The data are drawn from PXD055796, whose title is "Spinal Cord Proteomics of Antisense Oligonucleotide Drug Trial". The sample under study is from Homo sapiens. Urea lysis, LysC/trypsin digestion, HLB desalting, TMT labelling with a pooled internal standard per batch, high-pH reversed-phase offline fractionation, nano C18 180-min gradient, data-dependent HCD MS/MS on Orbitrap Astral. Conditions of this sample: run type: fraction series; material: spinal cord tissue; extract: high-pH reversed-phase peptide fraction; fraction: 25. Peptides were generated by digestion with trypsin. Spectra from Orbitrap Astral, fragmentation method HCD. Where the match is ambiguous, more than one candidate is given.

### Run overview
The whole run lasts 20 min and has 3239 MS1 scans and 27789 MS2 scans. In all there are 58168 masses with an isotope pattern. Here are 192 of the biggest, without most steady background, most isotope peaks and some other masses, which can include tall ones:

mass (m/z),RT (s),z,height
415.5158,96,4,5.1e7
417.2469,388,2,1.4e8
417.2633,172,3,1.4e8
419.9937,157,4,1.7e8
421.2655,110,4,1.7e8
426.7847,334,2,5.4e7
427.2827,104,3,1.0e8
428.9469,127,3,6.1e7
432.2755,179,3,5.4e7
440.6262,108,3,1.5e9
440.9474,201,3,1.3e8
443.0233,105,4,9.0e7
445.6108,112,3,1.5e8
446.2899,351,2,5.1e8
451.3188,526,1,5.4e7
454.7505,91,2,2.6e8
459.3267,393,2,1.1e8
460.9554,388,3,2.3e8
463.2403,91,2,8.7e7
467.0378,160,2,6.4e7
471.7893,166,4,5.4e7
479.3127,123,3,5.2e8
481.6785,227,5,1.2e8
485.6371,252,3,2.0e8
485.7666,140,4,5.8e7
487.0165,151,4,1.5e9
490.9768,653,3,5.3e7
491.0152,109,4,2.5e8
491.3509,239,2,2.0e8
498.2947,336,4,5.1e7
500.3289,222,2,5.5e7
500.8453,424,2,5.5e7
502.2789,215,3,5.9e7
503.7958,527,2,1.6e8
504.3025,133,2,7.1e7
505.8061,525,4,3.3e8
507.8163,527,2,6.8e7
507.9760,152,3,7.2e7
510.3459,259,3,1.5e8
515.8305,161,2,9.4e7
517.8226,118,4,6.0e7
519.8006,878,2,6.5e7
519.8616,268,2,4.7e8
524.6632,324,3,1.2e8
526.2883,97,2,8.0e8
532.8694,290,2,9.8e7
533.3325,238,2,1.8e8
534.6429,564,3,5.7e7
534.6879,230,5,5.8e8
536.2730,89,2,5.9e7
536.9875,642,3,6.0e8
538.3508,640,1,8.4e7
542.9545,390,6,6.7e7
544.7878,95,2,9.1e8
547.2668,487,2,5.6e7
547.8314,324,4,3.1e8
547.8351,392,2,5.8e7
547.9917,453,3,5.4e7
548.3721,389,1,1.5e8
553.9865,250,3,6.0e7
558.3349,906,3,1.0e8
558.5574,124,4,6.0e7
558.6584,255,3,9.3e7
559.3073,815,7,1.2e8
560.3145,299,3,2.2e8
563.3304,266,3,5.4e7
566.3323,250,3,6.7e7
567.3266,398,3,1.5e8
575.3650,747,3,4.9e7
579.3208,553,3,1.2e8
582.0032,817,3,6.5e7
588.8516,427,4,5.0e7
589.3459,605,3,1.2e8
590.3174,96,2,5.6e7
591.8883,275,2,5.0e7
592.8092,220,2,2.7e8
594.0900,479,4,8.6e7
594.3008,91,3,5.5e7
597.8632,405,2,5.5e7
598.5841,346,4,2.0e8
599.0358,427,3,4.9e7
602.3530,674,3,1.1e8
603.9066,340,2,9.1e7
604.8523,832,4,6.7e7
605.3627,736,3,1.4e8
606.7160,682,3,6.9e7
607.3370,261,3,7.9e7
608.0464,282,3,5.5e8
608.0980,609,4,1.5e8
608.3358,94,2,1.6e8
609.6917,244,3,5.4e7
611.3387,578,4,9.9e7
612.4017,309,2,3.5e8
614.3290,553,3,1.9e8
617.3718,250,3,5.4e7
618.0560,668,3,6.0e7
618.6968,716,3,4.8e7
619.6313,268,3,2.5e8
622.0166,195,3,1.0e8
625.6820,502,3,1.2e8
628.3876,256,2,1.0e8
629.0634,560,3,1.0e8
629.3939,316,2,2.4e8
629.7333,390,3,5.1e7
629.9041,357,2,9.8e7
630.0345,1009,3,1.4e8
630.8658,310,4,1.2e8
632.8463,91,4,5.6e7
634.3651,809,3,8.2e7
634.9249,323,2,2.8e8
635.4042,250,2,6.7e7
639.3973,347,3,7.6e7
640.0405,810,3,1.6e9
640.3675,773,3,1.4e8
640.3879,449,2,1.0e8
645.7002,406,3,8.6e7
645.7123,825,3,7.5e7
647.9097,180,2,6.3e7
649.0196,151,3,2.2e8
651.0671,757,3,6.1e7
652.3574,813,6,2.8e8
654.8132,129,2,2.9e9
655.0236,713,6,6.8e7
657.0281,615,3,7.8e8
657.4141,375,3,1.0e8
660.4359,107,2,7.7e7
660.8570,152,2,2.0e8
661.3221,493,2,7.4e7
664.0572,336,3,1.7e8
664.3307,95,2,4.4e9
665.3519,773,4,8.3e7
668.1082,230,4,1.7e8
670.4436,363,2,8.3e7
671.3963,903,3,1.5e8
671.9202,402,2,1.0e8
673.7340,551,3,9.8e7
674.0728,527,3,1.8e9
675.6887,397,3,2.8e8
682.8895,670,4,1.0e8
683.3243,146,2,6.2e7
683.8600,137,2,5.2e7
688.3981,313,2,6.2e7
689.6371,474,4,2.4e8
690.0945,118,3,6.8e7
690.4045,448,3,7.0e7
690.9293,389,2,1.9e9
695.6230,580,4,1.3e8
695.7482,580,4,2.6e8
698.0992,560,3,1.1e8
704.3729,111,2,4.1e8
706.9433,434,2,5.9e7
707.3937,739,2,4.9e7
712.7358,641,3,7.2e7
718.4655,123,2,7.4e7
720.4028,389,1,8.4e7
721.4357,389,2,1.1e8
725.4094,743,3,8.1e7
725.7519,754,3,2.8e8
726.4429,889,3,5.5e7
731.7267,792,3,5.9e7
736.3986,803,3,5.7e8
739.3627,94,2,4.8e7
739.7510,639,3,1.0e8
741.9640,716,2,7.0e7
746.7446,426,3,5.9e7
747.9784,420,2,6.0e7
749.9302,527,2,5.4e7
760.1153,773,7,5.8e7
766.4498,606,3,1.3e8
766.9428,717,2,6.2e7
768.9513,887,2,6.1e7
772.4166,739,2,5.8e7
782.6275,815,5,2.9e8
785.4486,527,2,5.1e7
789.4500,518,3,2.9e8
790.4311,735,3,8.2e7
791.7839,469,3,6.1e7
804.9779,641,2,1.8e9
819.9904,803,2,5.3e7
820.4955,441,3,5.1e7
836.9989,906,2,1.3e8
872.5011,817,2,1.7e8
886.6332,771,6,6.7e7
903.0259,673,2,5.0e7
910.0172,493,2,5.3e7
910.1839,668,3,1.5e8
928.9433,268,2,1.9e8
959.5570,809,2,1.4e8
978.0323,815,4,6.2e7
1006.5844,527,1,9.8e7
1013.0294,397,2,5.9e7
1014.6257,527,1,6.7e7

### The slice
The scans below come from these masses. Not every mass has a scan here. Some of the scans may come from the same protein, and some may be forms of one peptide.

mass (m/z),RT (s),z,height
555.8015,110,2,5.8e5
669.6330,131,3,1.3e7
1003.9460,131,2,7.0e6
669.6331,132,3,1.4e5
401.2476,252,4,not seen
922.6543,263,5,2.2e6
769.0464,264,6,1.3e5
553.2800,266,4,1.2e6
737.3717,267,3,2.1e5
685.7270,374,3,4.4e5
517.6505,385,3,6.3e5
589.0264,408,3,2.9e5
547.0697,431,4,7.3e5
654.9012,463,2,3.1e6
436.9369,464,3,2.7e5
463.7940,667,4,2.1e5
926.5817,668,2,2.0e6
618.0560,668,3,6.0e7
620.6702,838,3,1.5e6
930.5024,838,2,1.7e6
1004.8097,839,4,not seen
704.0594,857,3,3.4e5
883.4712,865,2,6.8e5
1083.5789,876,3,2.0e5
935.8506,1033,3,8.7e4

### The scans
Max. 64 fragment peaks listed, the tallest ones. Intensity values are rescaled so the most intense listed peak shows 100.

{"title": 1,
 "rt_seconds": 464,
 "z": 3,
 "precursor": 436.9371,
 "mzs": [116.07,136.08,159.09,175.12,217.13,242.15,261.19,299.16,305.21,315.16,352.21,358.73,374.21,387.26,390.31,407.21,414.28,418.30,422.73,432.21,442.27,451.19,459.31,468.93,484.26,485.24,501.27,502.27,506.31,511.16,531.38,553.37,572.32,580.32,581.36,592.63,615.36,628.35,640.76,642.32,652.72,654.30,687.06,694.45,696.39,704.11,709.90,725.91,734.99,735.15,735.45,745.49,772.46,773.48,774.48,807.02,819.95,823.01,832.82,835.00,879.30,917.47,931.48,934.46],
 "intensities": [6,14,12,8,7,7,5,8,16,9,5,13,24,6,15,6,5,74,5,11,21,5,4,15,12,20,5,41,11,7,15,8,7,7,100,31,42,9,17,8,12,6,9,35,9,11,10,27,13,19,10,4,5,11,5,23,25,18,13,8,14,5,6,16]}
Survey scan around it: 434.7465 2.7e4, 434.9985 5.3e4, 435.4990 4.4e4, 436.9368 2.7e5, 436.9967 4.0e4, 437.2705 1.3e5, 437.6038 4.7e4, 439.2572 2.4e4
Proposed sequence: (+304.21)-LYILQQAR, 0.99
From: Utrophin (UTRN, P46939)
Assignments: 581.36 is b(2), 418.30 is b(1), 615.36 is y(5), 502.27 is y(4), 694.45 is b(3), 374.21 is y(3), 485.24 is y(4)-NH3, 305.21 is intact tag, 390.31 is a(1), 136.08 is immonium Y, 484.26 is y(4)-H2O, 553.37 is a(2), 175.12 is y(1), 242.15 is internal LQ

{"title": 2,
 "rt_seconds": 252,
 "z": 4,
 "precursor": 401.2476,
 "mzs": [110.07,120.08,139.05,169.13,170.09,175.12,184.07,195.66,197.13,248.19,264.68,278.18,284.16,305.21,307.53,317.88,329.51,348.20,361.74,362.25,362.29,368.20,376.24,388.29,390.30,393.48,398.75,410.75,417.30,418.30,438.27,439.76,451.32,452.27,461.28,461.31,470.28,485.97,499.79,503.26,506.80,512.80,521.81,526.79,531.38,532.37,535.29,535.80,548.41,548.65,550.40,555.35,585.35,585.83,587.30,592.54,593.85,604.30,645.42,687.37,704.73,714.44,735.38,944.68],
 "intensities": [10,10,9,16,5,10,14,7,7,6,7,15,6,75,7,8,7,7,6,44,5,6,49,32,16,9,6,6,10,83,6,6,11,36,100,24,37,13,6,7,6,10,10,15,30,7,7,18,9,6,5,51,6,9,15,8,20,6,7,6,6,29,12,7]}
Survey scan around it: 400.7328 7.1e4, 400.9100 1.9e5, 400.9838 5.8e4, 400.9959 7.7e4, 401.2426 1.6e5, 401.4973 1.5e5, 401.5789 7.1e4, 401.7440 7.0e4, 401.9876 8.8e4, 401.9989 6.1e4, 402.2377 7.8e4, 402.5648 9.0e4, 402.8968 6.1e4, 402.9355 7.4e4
Proposed sequence: no peptide assigned

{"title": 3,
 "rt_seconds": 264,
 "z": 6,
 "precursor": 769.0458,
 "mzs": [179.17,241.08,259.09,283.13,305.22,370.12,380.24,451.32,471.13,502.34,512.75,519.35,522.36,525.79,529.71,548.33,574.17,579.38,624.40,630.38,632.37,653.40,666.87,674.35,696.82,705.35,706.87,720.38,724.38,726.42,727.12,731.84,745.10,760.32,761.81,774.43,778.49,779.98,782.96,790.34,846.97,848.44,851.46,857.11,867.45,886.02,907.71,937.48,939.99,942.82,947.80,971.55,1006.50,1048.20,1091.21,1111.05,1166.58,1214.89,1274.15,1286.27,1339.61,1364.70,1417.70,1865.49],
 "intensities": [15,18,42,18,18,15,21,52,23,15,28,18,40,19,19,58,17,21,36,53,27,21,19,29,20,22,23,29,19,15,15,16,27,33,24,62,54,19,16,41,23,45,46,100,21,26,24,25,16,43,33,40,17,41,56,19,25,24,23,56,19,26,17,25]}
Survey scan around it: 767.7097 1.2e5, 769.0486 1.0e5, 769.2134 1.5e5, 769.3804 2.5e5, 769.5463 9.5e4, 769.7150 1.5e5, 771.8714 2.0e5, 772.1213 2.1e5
Proposed sequence: (+304.21)-ATAPEVK(+304.21)EEEGEK(+304.21)EEEEGQEEEEEEDEGAK(+304.21), 0.90
From: Neurofilament medium polypeptide (NEFM, P07197)
Assignments: 774.43 is b(5), 548.33 is b(3), 451.32 is y(1), 790.34 is y(11)-H2O²⁺, 522.36 is y(2), 846.97 is b(10)²⁺, 653.40 is b(7)²⁺, 579.38 is y(3), 1339.61 is y(9), 305.22 is intact tag, 939.99 is b(12)²⁺

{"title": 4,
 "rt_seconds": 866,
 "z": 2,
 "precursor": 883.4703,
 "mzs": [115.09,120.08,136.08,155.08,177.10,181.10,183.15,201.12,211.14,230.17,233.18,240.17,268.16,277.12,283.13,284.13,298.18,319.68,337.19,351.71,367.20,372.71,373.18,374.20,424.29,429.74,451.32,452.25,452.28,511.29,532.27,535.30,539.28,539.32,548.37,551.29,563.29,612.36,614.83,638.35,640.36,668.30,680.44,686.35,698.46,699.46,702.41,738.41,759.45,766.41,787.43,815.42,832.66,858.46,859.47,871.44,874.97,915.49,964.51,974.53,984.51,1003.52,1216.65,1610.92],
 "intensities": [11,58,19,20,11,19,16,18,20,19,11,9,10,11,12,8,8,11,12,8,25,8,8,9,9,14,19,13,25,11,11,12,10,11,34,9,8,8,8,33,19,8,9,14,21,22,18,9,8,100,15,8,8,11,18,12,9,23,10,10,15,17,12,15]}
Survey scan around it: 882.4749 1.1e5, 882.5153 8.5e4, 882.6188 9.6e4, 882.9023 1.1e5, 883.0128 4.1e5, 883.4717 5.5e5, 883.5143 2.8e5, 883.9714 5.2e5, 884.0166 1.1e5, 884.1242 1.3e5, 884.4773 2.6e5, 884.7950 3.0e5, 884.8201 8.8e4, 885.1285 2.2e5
Proposed sequence: (+304.21)-FSTFAGSITGPLYT, 0.99
From: Neurofilament medium polypeptide (NEFM, P07197)
Assignments: 120.08 is immonium F, 452.28 is b(1), 915.49 is b(6), 640.36 is b(3), 136.08 is immonium Y, 787.43 is b(4), 984.51 is b(7)-H2O, 1216.65 is b(9), 283.13 is y(2), 858.46 is b(5), 539.32 is b(2), 532.27 is y(5)-H2O, 268.16 is internal GPL, 374.20 is internal PLY, 612.36 is a(3)

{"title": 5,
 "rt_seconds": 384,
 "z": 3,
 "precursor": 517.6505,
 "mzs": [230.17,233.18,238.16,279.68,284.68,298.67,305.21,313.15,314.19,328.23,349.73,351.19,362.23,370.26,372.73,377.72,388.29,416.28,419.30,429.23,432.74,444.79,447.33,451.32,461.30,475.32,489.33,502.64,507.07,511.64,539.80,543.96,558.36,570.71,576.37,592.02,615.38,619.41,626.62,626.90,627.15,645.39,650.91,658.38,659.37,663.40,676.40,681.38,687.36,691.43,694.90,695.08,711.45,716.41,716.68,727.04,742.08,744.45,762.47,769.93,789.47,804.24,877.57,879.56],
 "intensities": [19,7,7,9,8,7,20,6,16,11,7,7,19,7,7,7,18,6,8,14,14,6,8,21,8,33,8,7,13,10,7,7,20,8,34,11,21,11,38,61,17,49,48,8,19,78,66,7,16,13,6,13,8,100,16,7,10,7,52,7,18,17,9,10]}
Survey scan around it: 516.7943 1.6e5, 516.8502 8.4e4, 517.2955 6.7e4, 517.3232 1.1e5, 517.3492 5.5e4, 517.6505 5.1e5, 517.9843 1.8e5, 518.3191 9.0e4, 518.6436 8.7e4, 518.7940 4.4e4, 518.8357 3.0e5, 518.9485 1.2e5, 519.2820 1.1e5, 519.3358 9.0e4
Proposed sequence: (+304.21)-GLTSVIN(-17.03)QK(+304.21), 0.50; or (+304.21)-GLTSVINQ(-17.03)K(+304.21), 0.20; or other, 0.30
From: L-lactate dehydrogenase B chain (LDHB, P07195), if the peptide is right
Assignments under the best match: 663.40 is b(4), 676.40 is y(3), 762.47 is b(5), 645.39 is b(4)-H2O, 576.37 is b(3), 475.32 is b(2), 451.32 is y(1), 305.21 is intact tag, 558.36 is b(3)-H2O, 362.23 is b(1), 659.37 is y(3)-NH3, 789.47 is y(4), 511.64 is precursor-H2O³⁺, 447.33 is a(2), 658.38 is y(3)-H2O, 744.45 is b(5)-H2O

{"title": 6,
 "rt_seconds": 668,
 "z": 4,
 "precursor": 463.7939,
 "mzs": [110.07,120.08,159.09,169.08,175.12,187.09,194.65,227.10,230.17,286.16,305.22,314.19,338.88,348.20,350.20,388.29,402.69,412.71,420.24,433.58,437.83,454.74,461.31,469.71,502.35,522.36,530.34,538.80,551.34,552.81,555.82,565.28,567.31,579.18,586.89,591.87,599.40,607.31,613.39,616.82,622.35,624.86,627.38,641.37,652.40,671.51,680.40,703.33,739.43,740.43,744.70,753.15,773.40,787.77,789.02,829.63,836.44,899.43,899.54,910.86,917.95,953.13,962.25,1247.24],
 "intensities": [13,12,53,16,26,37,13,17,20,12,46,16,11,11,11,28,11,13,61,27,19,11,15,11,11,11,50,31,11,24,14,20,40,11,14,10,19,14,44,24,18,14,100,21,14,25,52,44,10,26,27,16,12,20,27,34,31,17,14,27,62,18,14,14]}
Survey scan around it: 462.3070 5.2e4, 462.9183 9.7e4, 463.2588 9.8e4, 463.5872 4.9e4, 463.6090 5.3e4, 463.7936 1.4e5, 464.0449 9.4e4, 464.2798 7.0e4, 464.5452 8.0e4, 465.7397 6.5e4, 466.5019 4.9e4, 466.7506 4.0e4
Proposed sequence: (+304.21)-DFLLK(+304.21)PELLR, 0.99
From: ATP-dependent RNA helicase DDX39A (DDX39A, O00148) (or a close relative)
Assignments: 627.38 is y(5), 420.24 is b(1), 680.40 is b(3), 530.34 is y(6)²⁺, 305.22 is intact tag, 613.39 is b(5)²⁺, 567.31 is b(2), 175.12 is y(1), 314.19 is y(5)²⁺, 586.89 is y(7)²⁺, 652.40 is a(3), 120.08 is immonium F

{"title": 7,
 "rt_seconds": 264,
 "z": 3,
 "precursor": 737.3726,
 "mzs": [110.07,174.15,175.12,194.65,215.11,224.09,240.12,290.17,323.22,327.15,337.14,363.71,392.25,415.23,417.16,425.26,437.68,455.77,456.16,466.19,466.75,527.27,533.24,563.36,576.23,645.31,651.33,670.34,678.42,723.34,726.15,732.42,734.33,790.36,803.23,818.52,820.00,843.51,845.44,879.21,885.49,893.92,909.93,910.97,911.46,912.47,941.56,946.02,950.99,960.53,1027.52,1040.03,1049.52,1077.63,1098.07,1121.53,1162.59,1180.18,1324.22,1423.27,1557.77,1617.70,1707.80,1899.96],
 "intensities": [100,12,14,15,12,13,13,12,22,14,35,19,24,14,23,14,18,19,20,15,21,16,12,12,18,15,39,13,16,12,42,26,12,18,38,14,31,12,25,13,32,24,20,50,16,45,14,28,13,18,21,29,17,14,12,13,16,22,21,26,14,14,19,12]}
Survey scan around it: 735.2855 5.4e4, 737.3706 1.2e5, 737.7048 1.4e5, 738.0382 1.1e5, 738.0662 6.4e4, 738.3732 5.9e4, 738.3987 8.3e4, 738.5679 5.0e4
Proposed sequence: (+304.21)-AQVQ(+0.98)LDSDHLEEDIHR, 0.15; or (+304.21)-AQ(+0.98)VQLDSDHLEEDIHR, 0.15; or other, 0.70
From: Neurofilament medium polypeptide (NEFM, P07197), if the peptide is right
Assignments under the best match: 110.07 is immonium H, 651.33 is y(5)-H2O, 732.42 is b(4), 960.53 is b(6), 911.46 is y(7), 1162.59 is b(8), 175.12 is y(1), 425.26 is y(3)

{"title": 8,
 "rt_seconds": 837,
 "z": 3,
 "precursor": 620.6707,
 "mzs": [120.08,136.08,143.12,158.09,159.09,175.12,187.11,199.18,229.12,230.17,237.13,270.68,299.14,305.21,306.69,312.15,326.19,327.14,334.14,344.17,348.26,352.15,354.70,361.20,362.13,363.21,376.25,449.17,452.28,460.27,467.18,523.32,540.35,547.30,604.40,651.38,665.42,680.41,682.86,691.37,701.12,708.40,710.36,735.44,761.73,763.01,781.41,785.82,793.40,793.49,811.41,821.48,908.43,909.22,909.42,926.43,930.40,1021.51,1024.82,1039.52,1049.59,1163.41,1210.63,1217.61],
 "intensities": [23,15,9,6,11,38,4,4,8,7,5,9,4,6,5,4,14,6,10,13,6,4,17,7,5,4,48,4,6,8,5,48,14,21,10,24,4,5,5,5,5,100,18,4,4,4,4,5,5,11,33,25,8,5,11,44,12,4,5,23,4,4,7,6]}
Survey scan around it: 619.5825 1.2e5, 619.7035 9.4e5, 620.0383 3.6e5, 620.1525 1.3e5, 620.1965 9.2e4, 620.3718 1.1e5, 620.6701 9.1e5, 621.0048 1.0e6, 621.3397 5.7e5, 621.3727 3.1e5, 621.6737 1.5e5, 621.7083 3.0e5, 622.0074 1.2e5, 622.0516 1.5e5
Proposed sequence: (+304.21)-AFQGLLDTYSVWR, 0.99
From: Nicotinate phosphoribosyltransferase (NAPRT, Q6XQN6)
Assignments: 708.40 is b(4), 523.32 is b(2), 376.25 is b(1), 926.43 is y(7), 175.12 is y(1), 811.41 is y(6), 821.48 is b(5), 651.38 is b(3), 1039.52 is y(8), 120.08 is immonium F, 547.30 is y(4), 710.36 is y(5), 136.08 is immonium Y, 344.17 is y(2)-NH3, 793.49 is a(5), 159.09 is immonium W, 334.14 is internal TYS-H2O, 908.43 is y(7)-H2O, 229.12 is internal LD, 460.27 is y(3), 361.20 is y(2), 158.09 is y(1)-NH3, 305.21 is intact tag, 348.26 is a(1), 793.40 is y(6)-H2O, 691.37 is b(4)-NH3, 680.41 is a(4), 467.18 is internal DTYS, 1049.59 is b(7), 1021.51 is y(8)-H2O, 187.11 is internal SV, 352.15 is internal TYS

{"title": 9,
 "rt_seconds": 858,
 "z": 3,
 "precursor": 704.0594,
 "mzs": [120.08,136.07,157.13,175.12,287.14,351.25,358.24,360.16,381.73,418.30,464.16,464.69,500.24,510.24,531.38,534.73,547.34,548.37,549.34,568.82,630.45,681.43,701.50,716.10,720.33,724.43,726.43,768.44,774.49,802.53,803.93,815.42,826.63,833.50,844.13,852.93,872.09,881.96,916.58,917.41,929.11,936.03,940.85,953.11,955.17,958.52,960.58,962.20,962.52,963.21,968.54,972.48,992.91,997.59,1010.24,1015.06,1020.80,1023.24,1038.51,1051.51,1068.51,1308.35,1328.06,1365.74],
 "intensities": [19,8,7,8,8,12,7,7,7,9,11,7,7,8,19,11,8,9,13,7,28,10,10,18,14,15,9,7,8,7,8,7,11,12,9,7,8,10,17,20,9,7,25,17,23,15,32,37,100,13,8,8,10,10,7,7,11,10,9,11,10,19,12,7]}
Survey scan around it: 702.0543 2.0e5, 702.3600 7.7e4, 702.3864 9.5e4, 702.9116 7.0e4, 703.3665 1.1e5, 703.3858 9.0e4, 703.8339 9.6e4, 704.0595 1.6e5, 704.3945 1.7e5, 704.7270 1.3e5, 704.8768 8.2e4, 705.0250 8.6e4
Proposed sequence: (+304.21)-ILVATN(+0.98)LFGRGMDIER, 0.85; or other, 0.15
From: ATP-dependent RNA helicase DDX39A (DDX39A, O00148) (or a close relative)
Assignments: 630.45 is b(3), 120.08 is immonium F, 531.38 is b(2), 724.43 is b(11)²⁺, 720.33 is y(6), 701.50 is b(4), 418.30 is b(1), 175.12 is y(1), 968.54 is b(15)²⁺, 287.14 is y(2)-NH3, 802.53 is b(5)

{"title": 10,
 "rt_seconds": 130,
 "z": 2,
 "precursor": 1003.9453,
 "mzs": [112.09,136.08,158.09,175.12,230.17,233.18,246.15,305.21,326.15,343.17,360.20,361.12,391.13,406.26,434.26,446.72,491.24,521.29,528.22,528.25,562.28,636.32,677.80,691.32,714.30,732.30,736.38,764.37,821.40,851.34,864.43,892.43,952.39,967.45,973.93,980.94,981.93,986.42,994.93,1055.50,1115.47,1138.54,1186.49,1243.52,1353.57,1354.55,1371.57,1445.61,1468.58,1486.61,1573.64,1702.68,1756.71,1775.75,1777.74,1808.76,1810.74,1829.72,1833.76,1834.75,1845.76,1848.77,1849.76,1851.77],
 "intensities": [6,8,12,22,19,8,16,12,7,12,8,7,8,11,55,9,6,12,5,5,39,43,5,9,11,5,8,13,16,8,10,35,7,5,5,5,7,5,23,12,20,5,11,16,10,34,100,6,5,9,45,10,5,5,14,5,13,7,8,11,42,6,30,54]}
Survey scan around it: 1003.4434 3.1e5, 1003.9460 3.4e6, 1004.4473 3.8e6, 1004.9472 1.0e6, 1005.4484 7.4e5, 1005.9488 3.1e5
Proposed sequence: (+304.21)-ESDQGAYTC(+57.02)EAMNAR, 0.99
From: Basement membrane-specific heparan sulfate proteoglycan core protein (HSPG2, P98160)
Assignments: 1371.57 is y(12), 434.26 is b(1), 1573.64 is y(14), 636.32 is b(3), 562.28 is y(5), 892.43 is b(6), 1354.55 is y(12)-NH3, 994.93 is precursor-H2O²⁺, 175.12 is y(1), 1115.47 is y(9), 246.15 is y(2), 821.40 is b(5), 1243.52 is y(11), 764.37 is b(4), 521.29 is b(2), 343.17 is y(3)-NH3, 1055.50 is b(7), 305.21 is intact tag, 158.09 is y(1)-NH3, 406.26 is a(1), 1186.49 is y(10), 1353.57 is y(12)-H2O, 864.43 is a(6), 1486.61 is y(13), 691.32 is y(6), 136.08 is immonium Y, 851.34 is y(7), 736.38 is a(4), 360.20 is y(3), 391.13 is internal TC(+57.02)E, 361.12 is internal C(+57.02)EA, 952.39 is y(8), 112.09 is immonium R-NH3, 1445.61 is b(10), 491.24 is y(4), 1138.54 is b(8)-H2O, 1468.58 is y(13)-H2O

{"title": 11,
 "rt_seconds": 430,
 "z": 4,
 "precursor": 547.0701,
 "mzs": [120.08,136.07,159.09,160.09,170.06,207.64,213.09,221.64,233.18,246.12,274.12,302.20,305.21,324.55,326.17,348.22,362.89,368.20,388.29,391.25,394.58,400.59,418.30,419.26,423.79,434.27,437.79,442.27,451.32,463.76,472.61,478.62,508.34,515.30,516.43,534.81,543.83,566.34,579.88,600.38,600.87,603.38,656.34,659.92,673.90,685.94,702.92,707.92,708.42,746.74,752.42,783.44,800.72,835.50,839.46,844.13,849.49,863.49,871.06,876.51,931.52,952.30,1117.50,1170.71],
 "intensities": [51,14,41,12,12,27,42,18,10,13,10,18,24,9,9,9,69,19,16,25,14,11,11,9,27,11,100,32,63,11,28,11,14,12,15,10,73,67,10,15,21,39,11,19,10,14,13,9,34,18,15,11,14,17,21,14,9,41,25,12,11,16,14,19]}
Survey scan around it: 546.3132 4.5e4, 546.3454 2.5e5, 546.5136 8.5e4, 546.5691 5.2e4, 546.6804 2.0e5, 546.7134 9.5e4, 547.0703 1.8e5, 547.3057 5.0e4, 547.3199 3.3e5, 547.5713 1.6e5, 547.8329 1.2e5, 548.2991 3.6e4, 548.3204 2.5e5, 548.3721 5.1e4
Proposed sequence: (+304.21)-HK(+304.21)PDLFSWDK(+304.21), 0.99
From: Utrophin (UTRN, P46939)
Assignments: 437.79 is b(2)²⁺, 543.83 is b(4)²⁺, 362.89 is b(4)³⁺, 566.34 is y(2), 451.32 is y(1), 120.08 is immonium F, 213.09 is internal PD, 159.09 is immonium W, 863.49 is y(9)-H2O²⁺, 708.42 is b(7)-H2O²⁺, 442.27 is b(1), 305.21 is intact tag, 839.46 is y(4), 368.20 is y(3)-NH3²⁺, 221.64 is b(1)²⁺, 752.42 is y(3), 600.38 is b(5)²⁺, 246.12 is internal SW-CO, 400.59 is b(5)³⁺, 478.62 is b(7)³⁺, 656.34 is y(8)²⁺, 274.12 is internal SW, 673.90 is b(6)²⁺, 324.55 is b(3)³⁺, 326.17 is internal PDL

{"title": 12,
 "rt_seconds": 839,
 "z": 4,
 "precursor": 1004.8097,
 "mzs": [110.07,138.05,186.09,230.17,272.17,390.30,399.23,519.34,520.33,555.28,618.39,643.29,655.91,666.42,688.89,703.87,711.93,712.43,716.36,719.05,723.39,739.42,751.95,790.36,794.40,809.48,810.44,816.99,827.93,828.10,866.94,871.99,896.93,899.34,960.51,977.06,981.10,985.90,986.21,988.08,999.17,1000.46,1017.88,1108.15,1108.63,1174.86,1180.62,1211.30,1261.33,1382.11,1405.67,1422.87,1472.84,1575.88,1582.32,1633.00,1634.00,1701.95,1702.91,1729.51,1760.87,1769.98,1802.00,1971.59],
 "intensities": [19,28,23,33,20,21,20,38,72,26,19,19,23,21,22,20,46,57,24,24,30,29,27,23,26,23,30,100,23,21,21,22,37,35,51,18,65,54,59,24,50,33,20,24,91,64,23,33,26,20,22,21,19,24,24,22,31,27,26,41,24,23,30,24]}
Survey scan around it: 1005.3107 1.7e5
Proposed sequence: (+304.21)-LTFFN(+0.98)STLNTSGLVPEGDALPIPGAHRPGVVTK(+304.21) isolated at M+1, 0.20; or (+304.21)-LTFFNSTLN(+0.98)TSGLVPEGDALPIPGAHRPGVVTK(+304.21) isolated at M+1, 0.20; or other, 0.60
From: Cytosolic 10-formyltetrahydrofolate dehydrogenase (ALDH1L1, O75891), if the peptide is right
Assignments under the best match: 816.99 is y(13)²⁺, 712.43 is y(11)²⁺ iso1, 711.93 is y(11)²⁺, 519.34 is b(2), 1634.00 is y(13) iso1, 1701.95 is b(13), 1108.15 is y(19)²⁺, 1633.00 is y(13), 666.42 is b(3), 390.30 is a(1), 1422.87 is y(11), 110.07 is immonium H

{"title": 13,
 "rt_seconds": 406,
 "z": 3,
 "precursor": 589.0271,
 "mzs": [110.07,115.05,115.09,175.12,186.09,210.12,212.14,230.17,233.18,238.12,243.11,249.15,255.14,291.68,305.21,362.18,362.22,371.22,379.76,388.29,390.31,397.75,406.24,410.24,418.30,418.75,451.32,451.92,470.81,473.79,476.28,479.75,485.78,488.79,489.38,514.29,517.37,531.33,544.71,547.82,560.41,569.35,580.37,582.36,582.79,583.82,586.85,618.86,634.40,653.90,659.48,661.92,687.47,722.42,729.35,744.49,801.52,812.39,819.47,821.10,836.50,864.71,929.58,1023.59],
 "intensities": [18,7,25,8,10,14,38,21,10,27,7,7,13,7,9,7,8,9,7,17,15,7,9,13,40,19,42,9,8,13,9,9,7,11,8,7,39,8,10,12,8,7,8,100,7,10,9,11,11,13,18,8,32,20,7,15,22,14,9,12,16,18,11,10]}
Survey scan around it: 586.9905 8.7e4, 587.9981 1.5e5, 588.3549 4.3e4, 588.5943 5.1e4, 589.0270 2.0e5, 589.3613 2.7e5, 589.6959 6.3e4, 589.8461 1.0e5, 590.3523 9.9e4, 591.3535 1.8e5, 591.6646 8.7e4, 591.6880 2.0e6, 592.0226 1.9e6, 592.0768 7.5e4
Proposed sequence: (+304.21)-LVAVGGQ(+0.98)PRMK(+304.21), 0.65; or (+304.21)-LVAVGGQPRMK(+304.21) isolated at M+1, 0.20
From: Nicotinate phosphoribosyltransferase (NAPRT, Q6XQN6)
Assignments under the best match: 582.36 is y(2), 451.32 is y(1), 418.30 is b(1), 517.37 is b(2), 687.47 is b(4), 801.52 is b(6), 659.48 is a(4), 744.49 is b(5), 390.31 is a(1), 305.21 is intact tag, 489.38 is a(2), 560.41 is a(3), 291.68 is y(2)²⁺

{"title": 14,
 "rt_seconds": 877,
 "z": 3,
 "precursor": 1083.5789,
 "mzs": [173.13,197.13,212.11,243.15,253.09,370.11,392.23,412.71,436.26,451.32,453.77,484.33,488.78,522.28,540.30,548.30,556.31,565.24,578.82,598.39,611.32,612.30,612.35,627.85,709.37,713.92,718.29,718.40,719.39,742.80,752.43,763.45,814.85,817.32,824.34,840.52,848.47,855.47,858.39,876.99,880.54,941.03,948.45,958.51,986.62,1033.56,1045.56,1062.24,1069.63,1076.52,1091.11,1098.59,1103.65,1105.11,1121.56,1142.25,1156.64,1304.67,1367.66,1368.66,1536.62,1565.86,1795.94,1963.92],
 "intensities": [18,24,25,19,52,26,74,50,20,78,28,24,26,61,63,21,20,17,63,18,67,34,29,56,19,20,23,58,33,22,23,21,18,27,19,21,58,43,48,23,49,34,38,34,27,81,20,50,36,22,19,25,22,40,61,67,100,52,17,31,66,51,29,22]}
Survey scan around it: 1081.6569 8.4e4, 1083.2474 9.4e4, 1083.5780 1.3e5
Proposed sequence: (+304.21)-NHVQPYIPSILEALM(+15.99)VPTSQGFTEVR isolated at M+2, 0.85; or other, 0.15
From: Protein Niban 2 (NIBAN2, Q96TA1)
Assignments: 1156.64 is b(7), 392.23 is b(4)²⁺, 578.82 is b(7)²⁺, 540.30 is internal PSILE, 1121.56 is y(10), 522.28 is b(6)²⁺, 848.47 is b(12)²⁺, 718.40 is b(10)-H2O²⁺, 1368.66 is y(12) iso1, 556.31 is b(2), 1367.66 is y(12)

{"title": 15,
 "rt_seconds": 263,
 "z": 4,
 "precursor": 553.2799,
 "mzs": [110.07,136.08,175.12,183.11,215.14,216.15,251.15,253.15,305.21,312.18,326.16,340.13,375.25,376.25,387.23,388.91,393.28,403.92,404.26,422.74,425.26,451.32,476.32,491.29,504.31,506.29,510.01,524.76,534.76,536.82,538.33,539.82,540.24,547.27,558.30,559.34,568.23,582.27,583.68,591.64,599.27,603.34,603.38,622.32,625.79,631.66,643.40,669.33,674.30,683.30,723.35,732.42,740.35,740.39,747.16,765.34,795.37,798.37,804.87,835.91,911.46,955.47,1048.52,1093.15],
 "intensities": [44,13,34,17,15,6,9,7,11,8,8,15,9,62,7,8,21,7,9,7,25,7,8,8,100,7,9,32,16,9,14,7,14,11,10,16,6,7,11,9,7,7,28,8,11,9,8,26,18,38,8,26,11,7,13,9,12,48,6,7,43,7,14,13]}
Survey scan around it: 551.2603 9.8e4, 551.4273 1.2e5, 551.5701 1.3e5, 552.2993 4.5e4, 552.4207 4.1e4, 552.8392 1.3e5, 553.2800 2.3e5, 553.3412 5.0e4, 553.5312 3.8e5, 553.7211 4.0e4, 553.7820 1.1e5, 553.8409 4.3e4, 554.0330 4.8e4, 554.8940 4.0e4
Proposed sequence: (+304.21)-AQVQ(+0.98)LDSDHLEEDIHR, 0.99
From: Neurofilament medium polypeptide (NEFM, P07197)
Assignments: 504.31 is b(2), 376.25 is b(1), 798.37 is y(6), 110.07 is immonium H, 911.46 is y(7), 683.30 is y(11)²⁺, 175.12 is y(1), 524.76 is y(8)²⁺, 603.38 is b(3), 732.42 is b(4), 669.33 is y(5), 425.26 is y(3), 674.30 is y(11)-H2O²⁺, 340.13 is internal SDH, 1048.52 is y(8), 795.37 is y(13)-H2O²⁺, 305.21 is intact tag, 625.79 is y(10)²⁺, 251.15 is internal HL, 312.18 is y(2), 326.16 is y(5)-H2O²⁺, 476.32 is a(2), 582.27 is y(9)²⁺, 835.91 is b(12)²⁺

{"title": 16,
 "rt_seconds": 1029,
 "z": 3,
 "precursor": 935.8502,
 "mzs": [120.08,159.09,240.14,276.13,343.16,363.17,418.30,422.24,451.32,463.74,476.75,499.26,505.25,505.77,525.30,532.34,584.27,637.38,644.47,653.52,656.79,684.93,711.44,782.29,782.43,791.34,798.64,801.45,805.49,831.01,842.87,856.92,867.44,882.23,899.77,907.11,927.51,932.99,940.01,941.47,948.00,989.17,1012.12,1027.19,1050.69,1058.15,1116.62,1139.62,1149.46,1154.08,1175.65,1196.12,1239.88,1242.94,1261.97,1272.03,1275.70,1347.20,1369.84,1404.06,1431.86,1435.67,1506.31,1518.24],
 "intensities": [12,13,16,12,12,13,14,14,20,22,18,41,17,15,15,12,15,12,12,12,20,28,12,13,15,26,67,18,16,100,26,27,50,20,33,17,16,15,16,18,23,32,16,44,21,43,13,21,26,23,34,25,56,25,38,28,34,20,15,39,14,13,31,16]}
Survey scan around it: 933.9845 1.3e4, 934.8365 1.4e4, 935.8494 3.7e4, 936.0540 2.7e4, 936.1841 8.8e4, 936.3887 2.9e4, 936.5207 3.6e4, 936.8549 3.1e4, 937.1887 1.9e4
Proposed sequence: (+304.21)-GYTNWAIGLSVADLIESM(+15.99)LK(+304.21), 0.60; or other, 0.40
From: L-lactate dehydrogenase B chain (LDHB, P07195), if the peptide is right
Assignments: 451.32 is y(1), 927.51 is y(5), 525.30 is b(2), 159.09 is immonium W, 711.44 is y(3)

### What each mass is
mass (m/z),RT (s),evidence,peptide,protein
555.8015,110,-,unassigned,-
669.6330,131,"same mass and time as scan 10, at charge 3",(+304.21)-ESDQGAYTC(+57.02)EAMNAR,HSPG2
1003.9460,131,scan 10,(+304.21)-ESDQGAYTC(+57.02)EAMNAR,HSPG2
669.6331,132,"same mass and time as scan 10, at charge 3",(+304.21)-ESDQGAYTC(+57.02)EAMNAR,HSPG2
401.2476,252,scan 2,unassigned,-
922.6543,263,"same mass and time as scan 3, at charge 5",(+304.21)-ATAPEVK(+304.21)EEEGEK(+304.21)EEEEGQEEEEEEDEGAK(+304.21),NEFM
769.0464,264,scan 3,(+304.21)-ATAPEVK(+304.21)EEEGEK(+304.21)EEEEGQEEEEEEDEGAK(+304.21),NEFM
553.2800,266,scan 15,(+304.21)-AQVQ(+0.98)LDSDHLEEDIHR,NEFM
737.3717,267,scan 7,(+304.21)-AQVQ(+0.98)LDSDHLEEDIHR (only a guess),"NEFM, if the peptide is right"
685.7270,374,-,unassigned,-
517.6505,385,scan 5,(+304.21)-GLTSVIN(-17.03)QK(+304.21) (uncertain),"LDHB, if the peptide is right"
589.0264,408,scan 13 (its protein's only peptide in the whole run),(+304.21)-LVAVGGQ(+0.98)PRMK(+304.21) (uncertain),NAPRT (rests on one peptide)
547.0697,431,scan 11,(+304.21)-HK(+304.21)PDLFSWDK(+304.21),UTRN
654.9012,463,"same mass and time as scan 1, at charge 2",(+304.21)-LYILQQAR,UTRN
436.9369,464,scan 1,(+304.21)-LYILQQAR,UTRN
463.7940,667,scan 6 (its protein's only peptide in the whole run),(+304.21)-DFLLK(+304.21)PELLR,DDX39A (or a close relative) (rests on one peptide)
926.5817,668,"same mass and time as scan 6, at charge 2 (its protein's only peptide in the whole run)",(+304.21)-DFLLK(+304.21)PELLR,DDX39A (or a close relative) (rests on one peptide)
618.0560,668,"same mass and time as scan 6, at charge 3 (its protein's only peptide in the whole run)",(+304.21)-DFLLK(+304.21)PELLR,DDX39A (or a close relative) (rests on one peptide)
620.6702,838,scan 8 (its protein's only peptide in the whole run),(+304.21)-AFQGLLDTYSVWR,NAPRT (rests on one peptide)
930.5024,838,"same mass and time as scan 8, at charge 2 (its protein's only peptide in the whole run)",(+304.21)-AFQGLLDTYSVWR,NAPRT (rests on one peptide)
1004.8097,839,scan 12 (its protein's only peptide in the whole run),(+304.21)-LTFFN(+0.98)STLNTSGLVPEGDALPIPGAHRPGVVTK(+304.21) isolated at M+1 (only a guess),"ALDH1L1, if the peptide is right (rests on one peptide)"
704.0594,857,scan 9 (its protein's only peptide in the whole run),(+304.21)-ILVATN(+0.98)LFGRGMDIER,DDX39A (or a close relative) (rests on one peptide)
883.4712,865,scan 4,(+304.21)-FSTFAGSITGPLYT,NEFM
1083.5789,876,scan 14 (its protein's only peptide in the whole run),(+304.21)-NHVQPYIPSILEALM(+15.99)VPTSQGFTEVR isolated at M+2,NIBAN2 (rests on one peptide)
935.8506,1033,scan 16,(+304.21)-GYTNWAIGLSVADLIESM(+15.99)LK(+304.21) (uncertain),"LDHB, if the peptide is right"

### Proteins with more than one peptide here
- Scans 1 and 11: 2 peptides of Utrophin (UTRN, P46939). These scans cover residues 192-201 and 2359-2366 of its 3433 residues.
- Scans 3, 4 and 15: 3 peptides of Neurofilament medium polypeptide (NEFM, P07197). These scans cover residues 169-184, 412-425 and 515-544 of its 916 residues. Scan 7 may belong here too.
- Scans 6 and 9: 2 peptides of ATP-dependent RNA helicase DDX39A (DDX39A, O00148). These scans cover residues 48-57 and 339-354 of its 427 residues. Each could also come from a close relative.
- Scans 8 and 13: 2 peptides of Nicotinate phosphoribosyltransferase (NAPRT, Q6XQN6). These scans cover residues 282-294 and 397-407 of its 538 residues.